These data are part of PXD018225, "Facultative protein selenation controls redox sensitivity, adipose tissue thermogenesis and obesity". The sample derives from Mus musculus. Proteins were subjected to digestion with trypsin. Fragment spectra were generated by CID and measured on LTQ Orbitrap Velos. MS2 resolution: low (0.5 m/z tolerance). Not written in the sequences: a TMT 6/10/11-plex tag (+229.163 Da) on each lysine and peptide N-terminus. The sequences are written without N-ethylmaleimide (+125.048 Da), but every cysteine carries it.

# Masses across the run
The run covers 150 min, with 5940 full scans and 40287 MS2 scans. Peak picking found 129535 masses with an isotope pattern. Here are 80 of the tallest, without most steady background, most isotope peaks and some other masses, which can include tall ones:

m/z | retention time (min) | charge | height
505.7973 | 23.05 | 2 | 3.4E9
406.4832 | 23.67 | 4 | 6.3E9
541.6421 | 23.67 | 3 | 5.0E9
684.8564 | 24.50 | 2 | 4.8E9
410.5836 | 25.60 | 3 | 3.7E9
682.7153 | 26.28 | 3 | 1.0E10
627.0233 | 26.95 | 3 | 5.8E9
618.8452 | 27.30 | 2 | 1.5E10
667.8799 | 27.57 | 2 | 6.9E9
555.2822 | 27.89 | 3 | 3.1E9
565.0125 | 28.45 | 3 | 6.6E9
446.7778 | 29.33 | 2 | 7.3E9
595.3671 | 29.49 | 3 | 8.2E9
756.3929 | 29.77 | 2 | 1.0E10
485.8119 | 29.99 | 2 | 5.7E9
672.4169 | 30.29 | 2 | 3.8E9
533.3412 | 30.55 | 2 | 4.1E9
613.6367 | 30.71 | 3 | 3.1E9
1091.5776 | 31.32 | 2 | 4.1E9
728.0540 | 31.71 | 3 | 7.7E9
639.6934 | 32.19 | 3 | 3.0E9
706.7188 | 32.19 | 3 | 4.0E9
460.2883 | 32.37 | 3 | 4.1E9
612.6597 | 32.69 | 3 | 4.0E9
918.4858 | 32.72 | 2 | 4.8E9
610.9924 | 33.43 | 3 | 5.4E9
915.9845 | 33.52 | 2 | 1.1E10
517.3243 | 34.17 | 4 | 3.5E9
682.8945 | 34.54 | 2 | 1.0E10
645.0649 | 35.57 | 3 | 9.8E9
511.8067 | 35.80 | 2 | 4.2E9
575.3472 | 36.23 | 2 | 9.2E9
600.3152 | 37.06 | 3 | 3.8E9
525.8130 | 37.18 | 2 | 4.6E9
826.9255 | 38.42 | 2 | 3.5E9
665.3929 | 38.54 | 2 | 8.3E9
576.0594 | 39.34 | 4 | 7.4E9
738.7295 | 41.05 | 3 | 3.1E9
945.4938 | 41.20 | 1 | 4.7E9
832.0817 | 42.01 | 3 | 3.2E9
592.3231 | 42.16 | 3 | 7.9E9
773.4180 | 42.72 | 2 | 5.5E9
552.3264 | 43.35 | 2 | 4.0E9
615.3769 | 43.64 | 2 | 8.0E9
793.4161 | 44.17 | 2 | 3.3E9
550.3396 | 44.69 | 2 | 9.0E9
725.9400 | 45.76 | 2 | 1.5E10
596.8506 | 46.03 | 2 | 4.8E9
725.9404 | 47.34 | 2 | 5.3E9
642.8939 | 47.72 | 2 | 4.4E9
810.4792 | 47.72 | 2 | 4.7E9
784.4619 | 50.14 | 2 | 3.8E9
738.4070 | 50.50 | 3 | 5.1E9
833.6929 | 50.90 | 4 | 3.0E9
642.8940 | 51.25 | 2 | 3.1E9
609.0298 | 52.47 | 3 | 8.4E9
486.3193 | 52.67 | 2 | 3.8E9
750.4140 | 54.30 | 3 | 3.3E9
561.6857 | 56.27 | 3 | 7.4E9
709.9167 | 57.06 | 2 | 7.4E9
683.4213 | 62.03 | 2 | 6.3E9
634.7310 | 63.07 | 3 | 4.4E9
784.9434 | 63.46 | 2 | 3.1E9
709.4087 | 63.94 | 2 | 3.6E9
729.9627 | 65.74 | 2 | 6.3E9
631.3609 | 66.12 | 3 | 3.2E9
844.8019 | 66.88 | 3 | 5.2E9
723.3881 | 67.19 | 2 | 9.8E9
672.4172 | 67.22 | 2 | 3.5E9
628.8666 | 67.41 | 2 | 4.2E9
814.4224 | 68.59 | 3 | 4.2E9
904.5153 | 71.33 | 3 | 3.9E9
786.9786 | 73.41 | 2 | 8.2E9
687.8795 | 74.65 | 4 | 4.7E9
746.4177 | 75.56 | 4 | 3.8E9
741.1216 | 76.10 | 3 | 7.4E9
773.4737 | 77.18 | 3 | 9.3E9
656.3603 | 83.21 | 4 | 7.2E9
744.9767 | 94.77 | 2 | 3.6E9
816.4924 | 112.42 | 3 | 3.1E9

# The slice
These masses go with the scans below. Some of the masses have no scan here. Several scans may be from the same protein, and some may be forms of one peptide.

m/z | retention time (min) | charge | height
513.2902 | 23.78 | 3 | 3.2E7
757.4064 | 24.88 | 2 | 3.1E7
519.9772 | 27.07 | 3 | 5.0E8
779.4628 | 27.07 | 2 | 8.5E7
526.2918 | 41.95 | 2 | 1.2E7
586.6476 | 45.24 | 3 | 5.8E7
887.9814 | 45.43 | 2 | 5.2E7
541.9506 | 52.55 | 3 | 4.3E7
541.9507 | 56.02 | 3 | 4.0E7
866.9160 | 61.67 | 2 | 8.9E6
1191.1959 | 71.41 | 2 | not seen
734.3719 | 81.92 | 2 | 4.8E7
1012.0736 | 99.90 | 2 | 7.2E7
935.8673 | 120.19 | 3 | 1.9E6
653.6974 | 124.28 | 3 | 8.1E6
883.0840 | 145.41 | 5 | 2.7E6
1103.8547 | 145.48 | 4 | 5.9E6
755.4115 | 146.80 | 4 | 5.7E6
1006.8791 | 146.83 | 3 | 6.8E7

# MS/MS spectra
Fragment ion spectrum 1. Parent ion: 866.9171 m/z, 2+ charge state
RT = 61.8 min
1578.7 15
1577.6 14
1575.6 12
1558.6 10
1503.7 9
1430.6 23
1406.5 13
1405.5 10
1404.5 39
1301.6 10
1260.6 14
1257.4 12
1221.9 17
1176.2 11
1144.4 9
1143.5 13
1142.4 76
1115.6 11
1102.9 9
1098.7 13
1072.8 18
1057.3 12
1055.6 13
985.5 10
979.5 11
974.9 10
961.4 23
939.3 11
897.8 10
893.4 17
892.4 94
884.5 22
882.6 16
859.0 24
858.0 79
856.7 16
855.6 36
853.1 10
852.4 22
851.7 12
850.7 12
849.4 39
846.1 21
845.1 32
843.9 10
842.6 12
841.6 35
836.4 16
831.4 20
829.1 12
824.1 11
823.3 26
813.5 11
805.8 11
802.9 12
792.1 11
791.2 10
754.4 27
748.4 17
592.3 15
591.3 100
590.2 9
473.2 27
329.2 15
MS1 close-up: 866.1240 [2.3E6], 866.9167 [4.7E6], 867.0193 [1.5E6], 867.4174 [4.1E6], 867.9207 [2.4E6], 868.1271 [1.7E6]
Matches:
- VFDYSE[Dehydrated]YWEGAR, probability 0.60
- VFDYS[Dehydrated]EYWEGAR, probability 0.25
- something else, probability 0.15
Localization is not certain.
Ion assignments for the leading candidate: 591.3 [b3] | 892.4 [y7] | 858.0 [precursor-H2O 2+] | 1142.4 [y9] | 1404.5 [y11] | 841.6 [b5] | 754.4 [b4] | 823.3 [b5-H2O] | 961.4 [y8-H2O] | 1430.6 [b9] | 893.4 [y7 isotope] | 329.2 [b1] | 592.3 [b3 isotope] | 1143.5 [y9 isotope] | 1257.4 [y10] | 842.6 [b5 isotope] | 979.5 [y8] | 813.5 [a5] | 1115.6 [b7] | 1558.6 [b11] | 1301.6 [b8] | 1405.5 [y11 isotope]

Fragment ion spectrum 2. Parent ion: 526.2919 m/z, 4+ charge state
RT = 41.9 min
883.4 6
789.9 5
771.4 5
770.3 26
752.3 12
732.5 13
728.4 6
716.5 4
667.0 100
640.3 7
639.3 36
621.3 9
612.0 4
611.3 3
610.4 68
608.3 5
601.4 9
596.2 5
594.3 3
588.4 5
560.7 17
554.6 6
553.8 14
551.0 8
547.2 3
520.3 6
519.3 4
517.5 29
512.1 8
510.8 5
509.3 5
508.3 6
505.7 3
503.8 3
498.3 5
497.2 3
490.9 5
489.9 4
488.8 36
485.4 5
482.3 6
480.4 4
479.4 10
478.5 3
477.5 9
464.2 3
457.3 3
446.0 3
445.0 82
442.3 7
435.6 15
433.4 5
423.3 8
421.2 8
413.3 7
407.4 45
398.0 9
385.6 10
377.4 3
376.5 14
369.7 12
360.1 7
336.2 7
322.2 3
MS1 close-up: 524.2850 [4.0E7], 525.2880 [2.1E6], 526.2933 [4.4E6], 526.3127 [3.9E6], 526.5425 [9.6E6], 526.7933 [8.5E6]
Matches:
- AVRN[Deamidated]HQGLLLMDTTFR, probability 0.80
- AVRNHQ[Deamidated]GLLLMDTTFR, probability 0.10
- AVR[Deamidated]NHQGLLLMDTTFR, probability 0.05
Localization is not certain.
Ion assignments for the leading candidate: 667.0 [b10 2+] | 445.0 [b10 3+] | 610.4 [b9 2+] | 407.4 [b9 3+] | 639.3 [y5] | 488.8 [b11 3+] | 770.3 [y6] | 560.7 [b13 3+] | 553.8 [b8 2+] | 732.5 [b11 2+] | 369.7 [b8 3+] | 752.3 [y6-H2O] | 385.6 [y6 2+] | 601.4 [b9-H2O 2+ or y15 3+] | 621.3 [y5-H2O] | 423.3 [y3] | 640.3 [y5 isotope] | 883.4 [y7] | 771.4 [y6 isotope] | 322.2 [y2]

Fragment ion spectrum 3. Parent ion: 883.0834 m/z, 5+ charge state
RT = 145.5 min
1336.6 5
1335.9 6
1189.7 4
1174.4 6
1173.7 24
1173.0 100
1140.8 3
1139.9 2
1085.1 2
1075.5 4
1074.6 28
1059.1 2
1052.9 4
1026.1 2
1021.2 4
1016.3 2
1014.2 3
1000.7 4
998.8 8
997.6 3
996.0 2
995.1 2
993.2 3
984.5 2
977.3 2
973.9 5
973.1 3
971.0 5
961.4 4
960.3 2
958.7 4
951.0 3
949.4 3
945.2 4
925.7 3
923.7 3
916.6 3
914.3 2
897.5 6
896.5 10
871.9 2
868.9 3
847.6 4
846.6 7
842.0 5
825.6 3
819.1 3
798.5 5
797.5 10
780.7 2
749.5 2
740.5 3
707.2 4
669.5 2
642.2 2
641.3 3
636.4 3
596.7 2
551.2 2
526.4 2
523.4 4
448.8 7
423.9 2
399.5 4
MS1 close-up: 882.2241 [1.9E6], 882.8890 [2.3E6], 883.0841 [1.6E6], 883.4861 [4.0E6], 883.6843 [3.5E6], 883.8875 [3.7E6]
Matches:
- AIAIAAGVPVVPGTDSPISSLHEAHEFSNTYGFPIIFK, probability 0.90
Ion assignments: 1173.0 [y30 3+] | 1074.6 [y27 3+ or b10-H2O] | 1173.7 [b11-H2O] | 896.5 [b8] | 797.5 [b7] | 846.6 [y5] | 897.5 [b8 isotope] | 798.5 [b7 isotope] | 523.4 [y2] | 847.6 [y5 isotope] | 740.5 [b6] | 636.4 [y3] | 669.5 [b5] | 749.5 [y4]

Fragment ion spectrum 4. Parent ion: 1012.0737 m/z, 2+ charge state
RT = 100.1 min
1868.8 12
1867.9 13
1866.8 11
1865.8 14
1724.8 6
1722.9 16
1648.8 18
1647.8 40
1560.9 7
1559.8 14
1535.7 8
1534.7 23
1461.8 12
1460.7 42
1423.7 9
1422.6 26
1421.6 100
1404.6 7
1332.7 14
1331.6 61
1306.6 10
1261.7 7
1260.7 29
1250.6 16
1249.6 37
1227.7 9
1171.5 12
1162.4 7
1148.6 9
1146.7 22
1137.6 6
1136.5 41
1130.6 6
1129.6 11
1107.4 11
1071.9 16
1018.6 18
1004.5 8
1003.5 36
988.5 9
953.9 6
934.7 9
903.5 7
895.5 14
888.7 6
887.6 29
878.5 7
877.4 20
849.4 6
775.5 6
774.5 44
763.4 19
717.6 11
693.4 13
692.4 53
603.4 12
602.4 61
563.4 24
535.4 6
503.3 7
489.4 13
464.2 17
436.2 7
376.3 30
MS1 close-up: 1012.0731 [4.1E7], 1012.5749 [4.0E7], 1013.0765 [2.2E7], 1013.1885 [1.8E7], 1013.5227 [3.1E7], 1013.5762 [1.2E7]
Matches:
- AYVEANQMLGDLIK, probability 0.99
Ion assignments: 1421.6 [b11] | 602.4 [y3] | 1331.6 [y10] | 692.4 [b4] | 774.5 [y5] | 1460.7 [y11] | 1136.5 [b8] | 1647.8 [b13] | 1249.6 [b9] | 376.3 [y1] | 887.6 [y6] | 1260.7 [y9] | 1422.6 [b11 isotope] | 563.4 [b3] | 1534.7 [b12] | 1146.7 [y8] | 877.4 [b6] | 763.4 [b5] | 1018.6 [y7] | 1648.8 [b13 isotope] | 464.2 [b2] | 1722.9 [y13] | 1250.6 [b9 isotope] | 1332.7 [y10 isotope] | 1559.8 [y12] | 693.4 [b4 isotope] | 489.4 [y2] | 1461.8 [y11 isotope] | 603.4 [y3 isotope] | 717.6 [y4] | 1129.6 [y8-NH3] | 1306.6 [b10] | 988.5 [b7-NH3] | 1535.7 [b12 isotope] | 1560.9 [y12 isotope] | 1261.7 [y9 isotope] | 1404.6 [b11-NH3] | 436.2 [a2] | 878.5 [b6 isotope] | 775.5 [y5 isotope] | 535.4 [a3] | 888.7 [y6 isotope] | 1130.6 [y8-NH3 isotope] | 849.4 [a6] | 1137.6 [b8 isotope]

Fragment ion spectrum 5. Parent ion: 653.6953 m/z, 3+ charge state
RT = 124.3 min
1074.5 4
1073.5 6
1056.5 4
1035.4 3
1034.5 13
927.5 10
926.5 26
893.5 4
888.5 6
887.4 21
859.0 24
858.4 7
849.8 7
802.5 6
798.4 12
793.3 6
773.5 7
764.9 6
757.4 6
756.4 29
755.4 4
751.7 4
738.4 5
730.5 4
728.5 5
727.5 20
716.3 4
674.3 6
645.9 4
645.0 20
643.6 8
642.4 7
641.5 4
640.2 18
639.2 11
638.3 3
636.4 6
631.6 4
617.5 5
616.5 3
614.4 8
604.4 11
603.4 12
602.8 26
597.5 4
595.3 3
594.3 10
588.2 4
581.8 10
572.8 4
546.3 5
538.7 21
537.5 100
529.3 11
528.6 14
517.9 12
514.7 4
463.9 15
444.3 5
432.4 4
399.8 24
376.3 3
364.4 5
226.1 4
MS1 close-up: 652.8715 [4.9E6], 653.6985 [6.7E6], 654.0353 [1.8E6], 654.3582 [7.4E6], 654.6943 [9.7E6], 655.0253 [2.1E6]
Matches: no reliable match

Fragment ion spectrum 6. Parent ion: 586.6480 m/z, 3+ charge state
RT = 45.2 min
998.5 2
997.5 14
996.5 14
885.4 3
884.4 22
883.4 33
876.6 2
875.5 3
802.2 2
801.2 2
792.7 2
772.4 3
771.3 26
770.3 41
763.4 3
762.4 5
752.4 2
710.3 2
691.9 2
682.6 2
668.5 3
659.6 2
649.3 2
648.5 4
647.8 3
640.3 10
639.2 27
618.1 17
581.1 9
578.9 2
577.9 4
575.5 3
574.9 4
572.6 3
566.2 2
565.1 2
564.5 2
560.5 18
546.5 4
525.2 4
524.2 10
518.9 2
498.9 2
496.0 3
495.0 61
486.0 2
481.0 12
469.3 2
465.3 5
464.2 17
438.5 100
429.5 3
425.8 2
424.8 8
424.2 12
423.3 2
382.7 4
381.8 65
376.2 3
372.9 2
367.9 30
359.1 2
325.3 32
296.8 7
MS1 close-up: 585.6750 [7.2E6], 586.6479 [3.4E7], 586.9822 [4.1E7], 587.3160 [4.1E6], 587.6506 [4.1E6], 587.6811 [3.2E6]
Matches:
- N[Ammonia-loss]HQGLLLMDTTFR, probability 0.65
- NHQ[Ammonia-loss]GLLLMDTTFR, probability 0.05
- something else, probability 0.30
Localization is not certain.
Ion assignments for the leading candidate: 438.5 [b6 2+] | 381.8 [b5 2+] | 495.0 [b7 2+] | 770.3 [y6] | 883.4 [y7] | 325.3 [b4 2+] | 639.2 [y5] | 771.3 [y6 isotope] | 884.4 [y7 isotope] | 560.5 [b8 2+] | 618.1 [b9 2+] | 464.2 [b2] | 996.5 [y8] | 640.3 [y5 isotope] | 524.2 [y4] | 296.8 [b3 2+] | 762.4 [b5] | 465.3 [b2 isotope] | 525.2 [y4 isotope] | 668.5 [b10 2+] | 875.5 [b6] | 763.4 [b5 isotope] | 647.8 [y11 2+] | 423.3 [y3] | 876.6 [b6 isotope]

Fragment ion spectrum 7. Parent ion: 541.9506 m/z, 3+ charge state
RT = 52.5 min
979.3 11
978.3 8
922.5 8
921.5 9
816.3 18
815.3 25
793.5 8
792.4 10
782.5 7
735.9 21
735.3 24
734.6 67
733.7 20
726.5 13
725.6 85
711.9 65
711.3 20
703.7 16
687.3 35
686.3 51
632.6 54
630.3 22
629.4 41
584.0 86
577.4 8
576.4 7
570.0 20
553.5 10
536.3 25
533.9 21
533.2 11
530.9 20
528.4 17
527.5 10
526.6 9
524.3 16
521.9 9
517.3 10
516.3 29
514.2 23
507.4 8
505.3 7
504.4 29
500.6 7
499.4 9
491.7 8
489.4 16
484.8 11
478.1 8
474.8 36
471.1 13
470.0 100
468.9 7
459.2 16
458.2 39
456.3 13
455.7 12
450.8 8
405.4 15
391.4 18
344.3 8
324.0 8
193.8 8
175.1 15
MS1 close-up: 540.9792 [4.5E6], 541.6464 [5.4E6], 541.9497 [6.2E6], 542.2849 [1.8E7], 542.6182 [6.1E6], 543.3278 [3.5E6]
Matches:
- RFLYECPWR, probability 0.99
Ion assignments: 470.0 [b5 2+] | 584.0 [b6 2+] | 725.6 [b8 2+] | 632.6 [b7 2+] | 686.3 [y4] | 629.4 [b3-NH3] | 458.2 [y3] | 516.3 [b2-NH3] | 815.3 [y5] | 536.3 [precursor-H2O 3+] | 630.3 [b3-NH3 isotope] | 459.2 [y3 isotope] | 175.1 [y1] | 405.4 [b4 2+] | 533.2 [b2] | 517.3 [b2-NH3 isotope] | 193.8 [b1 2+] | 978.3 [y6] | 324.0 [b3 2+]

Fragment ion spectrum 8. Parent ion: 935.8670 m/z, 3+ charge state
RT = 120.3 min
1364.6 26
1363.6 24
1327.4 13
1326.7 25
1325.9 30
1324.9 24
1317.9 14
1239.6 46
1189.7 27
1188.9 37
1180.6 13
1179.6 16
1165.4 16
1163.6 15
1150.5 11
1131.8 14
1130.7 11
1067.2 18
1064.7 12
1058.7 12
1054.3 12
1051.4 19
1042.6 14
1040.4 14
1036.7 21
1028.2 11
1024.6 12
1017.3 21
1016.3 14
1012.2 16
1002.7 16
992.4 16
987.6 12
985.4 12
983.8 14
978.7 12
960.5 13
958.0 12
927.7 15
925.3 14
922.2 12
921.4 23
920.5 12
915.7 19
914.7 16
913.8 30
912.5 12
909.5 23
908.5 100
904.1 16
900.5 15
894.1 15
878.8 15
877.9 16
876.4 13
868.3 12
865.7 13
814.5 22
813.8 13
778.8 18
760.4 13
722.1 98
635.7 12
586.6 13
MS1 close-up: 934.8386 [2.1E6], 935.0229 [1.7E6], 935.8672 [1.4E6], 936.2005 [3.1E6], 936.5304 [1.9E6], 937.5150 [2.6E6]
Matches:
- VTPSSKIVGDLAQFMVQNGLSR, probability 0.99
Ion assignments: 722.1 [b10 2+] | 1239.6 [y21 2+] | 1188.9 [y20 2+] | 1363.6 [y12] | 1017.3 [b15 2+] | 1051.4 [y9] | 877.9 [b13 2+] | 1179.6 [y10] | 813.8 [b12 2+] | 1180.6 [y10 isotope] | 1058.7 [b6] | 1130.7 [b17 2+]

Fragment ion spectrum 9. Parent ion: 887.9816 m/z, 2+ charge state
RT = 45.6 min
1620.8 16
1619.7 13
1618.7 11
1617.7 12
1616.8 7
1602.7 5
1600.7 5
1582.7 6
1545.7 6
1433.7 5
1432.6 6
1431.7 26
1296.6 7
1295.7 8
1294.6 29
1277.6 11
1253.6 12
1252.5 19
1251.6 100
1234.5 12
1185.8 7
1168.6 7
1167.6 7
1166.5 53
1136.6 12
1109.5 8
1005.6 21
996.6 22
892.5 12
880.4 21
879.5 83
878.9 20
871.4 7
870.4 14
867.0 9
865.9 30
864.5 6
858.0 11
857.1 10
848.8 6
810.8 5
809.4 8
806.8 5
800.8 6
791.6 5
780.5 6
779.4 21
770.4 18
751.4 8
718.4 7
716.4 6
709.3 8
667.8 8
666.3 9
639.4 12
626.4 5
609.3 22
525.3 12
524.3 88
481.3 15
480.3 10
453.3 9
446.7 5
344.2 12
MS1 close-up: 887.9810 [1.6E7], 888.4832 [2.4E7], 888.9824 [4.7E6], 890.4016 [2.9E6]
Matches:
- NHQGLLLMDTTFR, probability 0.99
Ion assignments: 1251.6 [b9] | 524.3 [y4] | 1166.5 [y10] | 1294.6 [y11] | 1431.7 [y12] | 996.6 [y8] | 609.3 [b3] | 1005.6 [b7] | 779.4 [b5] | 878.9 [precursor-H2O 2+] | 1252.5 [b9 isotope] | 770.4 [y6] | 481.3 [b2] | 344.2 [b1] | 1234.5 [b9-NH3] | 892.5 [b6] | 639.4 [y5] | 1136.6 [b8] | 525.3 [y4 isotope] | 1277.6 [y11-NH3] | 453.3 [a2] | 666.3 [b4] | 751.4 [a5] | 1295.7 [y11 isotope] | 1109.5 [y9] | 1167.6 [y10 isotope] | 716.4 [y12 2+] | 780.5 [b5 isotope] | 864.5 [a6] | 1582.7 [b12-H2O] | 1432.6 [y12 isotope] | 626.4 [b9 2+] | 446.7 [b6 2+]

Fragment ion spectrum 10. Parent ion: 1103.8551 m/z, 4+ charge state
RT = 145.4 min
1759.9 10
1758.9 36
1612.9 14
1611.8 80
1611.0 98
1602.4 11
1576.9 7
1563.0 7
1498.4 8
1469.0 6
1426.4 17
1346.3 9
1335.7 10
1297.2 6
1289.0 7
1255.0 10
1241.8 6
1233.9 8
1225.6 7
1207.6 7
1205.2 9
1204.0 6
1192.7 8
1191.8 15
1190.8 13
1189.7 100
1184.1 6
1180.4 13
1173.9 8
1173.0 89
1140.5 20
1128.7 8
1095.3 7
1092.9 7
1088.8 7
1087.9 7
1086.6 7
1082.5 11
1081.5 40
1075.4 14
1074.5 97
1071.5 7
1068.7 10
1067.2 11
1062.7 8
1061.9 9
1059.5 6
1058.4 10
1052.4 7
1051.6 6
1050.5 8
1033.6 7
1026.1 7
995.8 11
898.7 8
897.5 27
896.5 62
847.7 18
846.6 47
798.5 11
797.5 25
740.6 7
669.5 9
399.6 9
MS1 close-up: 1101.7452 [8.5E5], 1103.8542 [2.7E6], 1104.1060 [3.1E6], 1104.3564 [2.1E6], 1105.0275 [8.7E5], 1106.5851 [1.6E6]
Matches:
- AIAIAAGVPVVPGTDSPISSLHEAHEFSNTYGFPIIFK isolated at M+1, probability 0.60
- AIAIAAGVPVVPGTDSPISSLHEAHEFSN[Deamidated]TYGFPIIFK, probability 0.20
- something else, probability 0.20
Deamidation and a 13C precursor both add about 1 Da.
Ion assignments for the leading candidate: 1189.7 [b33 3+] | 1611.0 [y27 2+] | 1074.5 [y27 3+] | 1173.0 [y30 3+] | 896.5 [b8] | 846.6 [y5] | 1758.9 [y30 2+] | 897.5 [b8 isotope] | 797.5 [b7] | 1140.5 [y29 3+ or b32 3+] | 847.7 [y5 isotope] | 1191.8 [b11] | 1067.2 [b30 3+] | 798.5 [b7 isotope] | 1346.3 [b37 3+] | 669.5 [b5] | 1050.5 [y7] | 1192.7 [b11 isotope] | 1092.9 [b10] | 740.6 [b6] | 1289.0 [b12] | 1297.2 [b36 3+] | 1051.6 [y7 isotope]

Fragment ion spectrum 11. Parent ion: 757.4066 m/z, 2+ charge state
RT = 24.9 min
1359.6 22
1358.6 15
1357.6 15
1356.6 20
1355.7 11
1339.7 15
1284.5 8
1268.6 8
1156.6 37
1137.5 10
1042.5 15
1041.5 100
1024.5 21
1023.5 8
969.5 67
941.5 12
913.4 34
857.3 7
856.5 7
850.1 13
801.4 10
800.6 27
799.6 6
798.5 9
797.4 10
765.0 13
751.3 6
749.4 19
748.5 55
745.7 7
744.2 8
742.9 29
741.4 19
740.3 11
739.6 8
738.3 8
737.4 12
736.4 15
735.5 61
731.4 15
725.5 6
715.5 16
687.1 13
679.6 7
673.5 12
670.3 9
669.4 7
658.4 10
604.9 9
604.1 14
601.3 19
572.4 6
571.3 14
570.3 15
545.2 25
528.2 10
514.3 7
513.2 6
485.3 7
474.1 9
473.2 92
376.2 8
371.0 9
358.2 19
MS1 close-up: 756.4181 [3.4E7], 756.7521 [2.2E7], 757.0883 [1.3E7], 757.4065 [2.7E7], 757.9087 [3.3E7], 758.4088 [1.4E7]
Matches:
- QDQGTPLPAMAR, probability 0.99
Ion assignments: 1041.5 [y10] | 473.2 [b2] | 969.5 [b7] | 748.5 [precursor-H2O 2+] | 1156.6 [y11] | 913.4 [y9] | 545.2 [y5] | 1024.5 [y10-NH3] | 358.2 [b1] | 741.4 [b5-H2O] | 601.3 [b3] | 1339.7 [b11] | 1042.5 [y10 isotope] | 731.4 [a5] | 941.5 [a7] | 1137.5 [b9] | 528.2 [y5-NH3] | 658.4 [b4 or y6] | 474.1 [b2 isotope] | 1268.6 [b10] | 1023.5 [y10-H2O]

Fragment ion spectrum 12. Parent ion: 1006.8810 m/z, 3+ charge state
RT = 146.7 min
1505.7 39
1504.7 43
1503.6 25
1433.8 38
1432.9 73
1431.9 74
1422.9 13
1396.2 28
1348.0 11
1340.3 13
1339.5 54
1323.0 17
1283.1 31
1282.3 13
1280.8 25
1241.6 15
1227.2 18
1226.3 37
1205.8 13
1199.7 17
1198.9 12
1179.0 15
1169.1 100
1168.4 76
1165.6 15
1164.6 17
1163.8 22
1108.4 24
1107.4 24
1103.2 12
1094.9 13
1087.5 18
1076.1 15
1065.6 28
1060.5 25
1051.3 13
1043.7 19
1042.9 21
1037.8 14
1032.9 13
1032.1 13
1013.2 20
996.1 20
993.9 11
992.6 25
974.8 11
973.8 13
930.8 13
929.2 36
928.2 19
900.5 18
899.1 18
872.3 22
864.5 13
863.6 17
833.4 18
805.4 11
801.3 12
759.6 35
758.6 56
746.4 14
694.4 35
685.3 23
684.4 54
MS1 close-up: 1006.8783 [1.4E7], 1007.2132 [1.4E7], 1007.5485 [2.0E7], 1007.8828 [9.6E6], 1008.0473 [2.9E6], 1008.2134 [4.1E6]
Matches:
- LILDSEEKEPLEECLAYLTAR, probability 0.99
Ion assignments: 1168.4 [y17 2+] | 758.6 [b9 2+] | 684.4 [b4] | 694.4 [y6] | 992.6 [b13 2+] | 1503.6 [y12] | 1060.5 [y15 2+] | 685.3 [b4 isotope] | 928.2 [b12 2+] | 900.5 [b6] | 863.6 [b11 2+] | 1282.3 [y19 2+] | 1422.9 [b20 2+] | 1198.9 [b16 2+]

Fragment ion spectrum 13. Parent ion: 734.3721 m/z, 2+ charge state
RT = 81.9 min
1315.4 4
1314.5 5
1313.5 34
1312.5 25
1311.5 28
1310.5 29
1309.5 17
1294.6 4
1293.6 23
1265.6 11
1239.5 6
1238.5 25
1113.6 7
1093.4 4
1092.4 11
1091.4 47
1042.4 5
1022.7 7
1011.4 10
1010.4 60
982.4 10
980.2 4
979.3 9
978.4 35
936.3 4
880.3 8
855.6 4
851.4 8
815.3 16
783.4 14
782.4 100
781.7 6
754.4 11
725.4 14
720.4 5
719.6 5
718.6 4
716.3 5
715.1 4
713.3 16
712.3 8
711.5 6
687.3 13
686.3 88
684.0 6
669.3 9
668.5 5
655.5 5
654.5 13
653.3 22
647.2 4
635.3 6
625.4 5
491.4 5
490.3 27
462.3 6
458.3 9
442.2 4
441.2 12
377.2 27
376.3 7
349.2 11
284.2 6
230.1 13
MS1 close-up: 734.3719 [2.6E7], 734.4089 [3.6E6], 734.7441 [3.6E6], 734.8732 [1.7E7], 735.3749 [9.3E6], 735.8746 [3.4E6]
Relative to scan 7, the neutral mass is about 156.10 Da lighter. The peaks in common include that scan's y3, y4, y5 and y6. Shifted by that mass: that scan's b2 to 377.2 (b1 here).
Matches:
- FLYECPWR, probability 0.99
Ion assignments: 782.4 [b4] | 686.3 [y4] | 1010.4 [b5] | 1091.4 [y7] | 978.4 [y6] | 377.2 [b1] | 490.3 [b2] | 1293.6 [b7] | 653.3 [b3] | 815.3 [y5] | 725.4 [precursor-H2O 2+] | 783.4 [b4 isotope] | 687.3 [y4 isotope] | 441.2 [y3-NH3] | 349.2 [a1] | 1265.6 [a7] | 1092.4 [y7 isotope] | 754.4 [a4] | 982.4 [a5] | 1011.4 [b5 isotope] | 669.3 [y4-NH3] | 979.3 [y6 isotope] | 458.3 [y3] | 462.3 [a2] | 635.3 [b3-H2O] | 625.4 [a3] | 491.4 [b2 isotope] | 1294.6 [b7 isotope] | 442.2 [y3-NH3 isotope]

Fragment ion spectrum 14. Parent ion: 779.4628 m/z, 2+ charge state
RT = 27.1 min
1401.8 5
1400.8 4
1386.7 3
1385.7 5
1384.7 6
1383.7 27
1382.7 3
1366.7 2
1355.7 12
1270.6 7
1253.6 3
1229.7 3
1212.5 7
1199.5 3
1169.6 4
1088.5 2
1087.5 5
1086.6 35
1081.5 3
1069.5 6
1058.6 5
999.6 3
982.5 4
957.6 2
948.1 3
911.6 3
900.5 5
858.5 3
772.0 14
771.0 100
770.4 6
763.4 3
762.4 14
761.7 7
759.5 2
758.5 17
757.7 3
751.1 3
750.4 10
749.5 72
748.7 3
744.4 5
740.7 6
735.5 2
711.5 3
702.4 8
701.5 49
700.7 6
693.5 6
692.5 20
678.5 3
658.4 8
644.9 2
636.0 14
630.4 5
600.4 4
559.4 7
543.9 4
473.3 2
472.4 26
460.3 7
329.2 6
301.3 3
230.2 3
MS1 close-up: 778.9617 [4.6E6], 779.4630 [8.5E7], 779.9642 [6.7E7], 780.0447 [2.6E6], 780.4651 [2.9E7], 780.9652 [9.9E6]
Matches:
- VMVANRGEIAIR, probability 0.99
Ion assignments: 1086.6 [b8] | 1383.7 [b11] | 472.4 [y4] | 692.5 [b11 2+] | 636.0 [b10 2+] | 1355.7 [a11] | 658.4 [y6] | 559.4 [b3] | 1270.6 [b10] | 460.3 [b2] | 1069.5 [b8-NH3] | 1384.7 [b11 isotope] | 329.2 [b1] | 1058.6 [a8] | 1087.5 [b8 isotope] | 900.5 [b6] | 630.4 [b4] | 744.4 [b5] | 982.5 [y9-NH3] | 1081.5 [y10-NH3] | 1199.5 [b9] | 1253.6 [b10-NH3] | 999.6 [y9] | 911.6 [y8-NH3] | 1229.7 [y11] | 301.3 [a1] | 1366.7 [b11-NH3] | 957.6 [b7] | 473.3 [y4 isotope]

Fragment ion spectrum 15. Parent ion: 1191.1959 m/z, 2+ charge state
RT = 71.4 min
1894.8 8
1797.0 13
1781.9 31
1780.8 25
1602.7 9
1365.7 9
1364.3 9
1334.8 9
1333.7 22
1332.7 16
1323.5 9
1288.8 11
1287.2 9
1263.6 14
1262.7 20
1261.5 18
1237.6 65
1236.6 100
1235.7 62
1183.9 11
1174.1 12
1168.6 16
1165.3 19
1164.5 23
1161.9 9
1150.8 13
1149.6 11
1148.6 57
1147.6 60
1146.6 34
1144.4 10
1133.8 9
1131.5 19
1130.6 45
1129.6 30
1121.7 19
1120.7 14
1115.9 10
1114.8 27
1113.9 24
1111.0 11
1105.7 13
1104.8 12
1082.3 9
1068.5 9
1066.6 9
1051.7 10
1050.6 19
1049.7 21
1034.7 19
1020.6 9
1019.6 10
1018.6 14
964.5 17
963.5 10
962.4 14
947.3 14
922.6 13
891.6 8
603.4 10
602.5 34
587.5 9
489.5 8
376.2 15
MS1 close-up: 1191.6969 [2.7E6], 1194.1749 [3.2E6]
Relative to scan 4, this peptide measures about 358.24 Da heavier. Recurring here: scan 4's y1, y2, y3, y7 and y8. Moved by the same mass: that scan's b6 to 1235.7 (b7 here).
Matches:
- KAYVEAN[Deamidated]QMLGDLIK, probability 0.95
Ion assignments: 1235.7 [b7] | 1146.6 [y8] | 602.5 [y3] | 1049.7 [b5] | 1332.7 [y10] | 376.2 [y1] | 1120.7 [b6] | 1018.6 [y7] | 1019.6 [y7 isotope] | 603.4 [y3 isotope] | 587.5 [b1] | 489.5 [y2]

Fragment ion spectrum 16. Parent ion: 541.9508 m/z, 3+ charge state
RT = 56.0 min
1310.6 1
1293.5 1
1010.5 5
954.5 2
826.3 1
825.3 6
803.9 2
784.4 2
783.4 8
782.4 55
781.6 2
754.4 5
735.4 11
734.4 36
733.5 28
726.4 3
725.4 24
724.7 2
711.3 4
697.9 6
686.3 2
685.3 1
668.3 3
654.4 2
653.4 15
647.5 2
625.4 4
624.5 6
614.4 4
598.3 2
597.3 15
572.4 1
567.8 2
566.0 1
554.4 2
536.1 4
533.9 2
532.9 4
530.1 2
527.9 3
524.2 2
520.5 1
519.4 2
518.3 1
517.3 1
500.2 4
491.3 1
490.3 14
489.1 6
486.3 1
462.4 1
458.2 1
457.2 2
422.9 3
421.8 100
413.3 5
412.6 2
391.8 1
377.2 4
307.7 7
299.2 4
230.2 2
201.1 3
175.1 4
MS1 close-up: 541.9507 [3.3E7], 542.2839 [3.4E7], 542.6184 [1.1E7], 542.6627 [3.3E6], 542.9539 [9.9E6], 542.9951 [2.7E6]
Against scan 13, this peptide measures about 156.10 Da heavier. Recurring here: that scan's b1, b2, b3, b4 and b5. Moved by the same mass: scan 13's y3 to 614.4 (y4 here).
Matches:
- FLYECPWRR, probability 0.99
Ion assignments: 421.8 [y5 2+] | 782.4 [b4] | 725.4 [b8 2+] | 597.3 [y4-NH3] | 653.4 [b3] | 490.3 [b2] | 783.4 [b4 isotope] | 307.7 [y4 2+] | 825.3 [y5-NH3] | 624.5 [y8 2+] | 1010.5 [b5] | 536.1 [precursor-H2O 3+] | 614.4 [y4] | 175.1 [y1] | 377.2 [b1] | 500.2 [y3-NH3] | 598.3 [y4-NH3 isotope] | 654.4 [b3 isotope] | 491.3 [b2 isotope] | 826.3 [y5-NH3 isotope]

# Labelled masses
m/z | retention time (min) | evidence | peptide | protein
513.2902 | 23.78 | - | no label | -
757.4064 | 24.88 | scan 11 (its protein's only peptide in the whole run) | QDQGTPLPAMAR | Ptpn14 (rests on one peptide)
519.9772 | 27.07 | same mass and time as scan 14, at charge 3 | VMVANRGEIAIR | Pc
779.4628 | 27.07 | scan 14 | VMVANRGEIAIR | Pc
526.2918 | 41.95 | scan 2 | AVRN[Deamidated]HQGLLLMDTTFR (site uncertain) | Pc
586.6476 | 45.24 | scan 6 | N[Ammonia-loss]HQGLLLMDTTFR (uncertain) | Pc, if the peptide is right
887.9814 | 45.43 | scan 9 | NHQGLLLMDTTFR | Pc
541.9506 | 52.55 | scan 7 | RFLYECPWR | Pc
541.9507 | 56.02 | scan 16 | FLYECPWRR | Pc
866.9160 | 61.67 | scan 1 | VFDYSE[Dehydrated]YWEGAR (site uncertain) | Pc
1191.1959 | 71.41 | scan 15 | KAYVEAN[Deamidated]QMLGDLIK | Pc
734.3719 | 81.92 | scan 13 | FLYECPWR | Pc
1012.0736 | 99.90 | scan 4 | AYVEANQMLGDLIK | Pc
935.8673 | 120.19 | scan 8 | VTPSSKIVGDLAQFMVQNGLSR | Pc
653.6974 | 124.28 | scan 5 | no label | -
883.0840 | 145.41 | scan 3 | AIAIAAGVPVVPGTDSPISSLHEAHEFSNTYGFPIIFK | a variant or close relative of Pc
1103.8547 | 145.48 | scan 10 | AIAIAAGVPVVPGTDSPISSLHEAHEFSNTYGFPIIFK isolated at M+1 (uncertain) | a variant or close relative of Pc, if the peptide is right
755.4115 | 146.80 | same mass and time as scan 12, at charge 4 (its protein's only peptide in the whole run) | LILDSEEKEPLEECLAYLTAR | Flad1 (rests on one peptide)
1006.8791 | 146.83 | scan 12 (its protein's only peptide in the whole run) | LILDSEEKEPLEECLAYLTAR | Flad1 (rests on one peptide)

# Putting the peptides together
- Scans 1, 2, 3, 4, 7, 8, 9, 13, 14, 15 and 16: 11 peptides of Pyruvate carboxylase, mitochondrial (Pc, Q05920) or of its close relatives. Scans 6 and 10 may belong here too.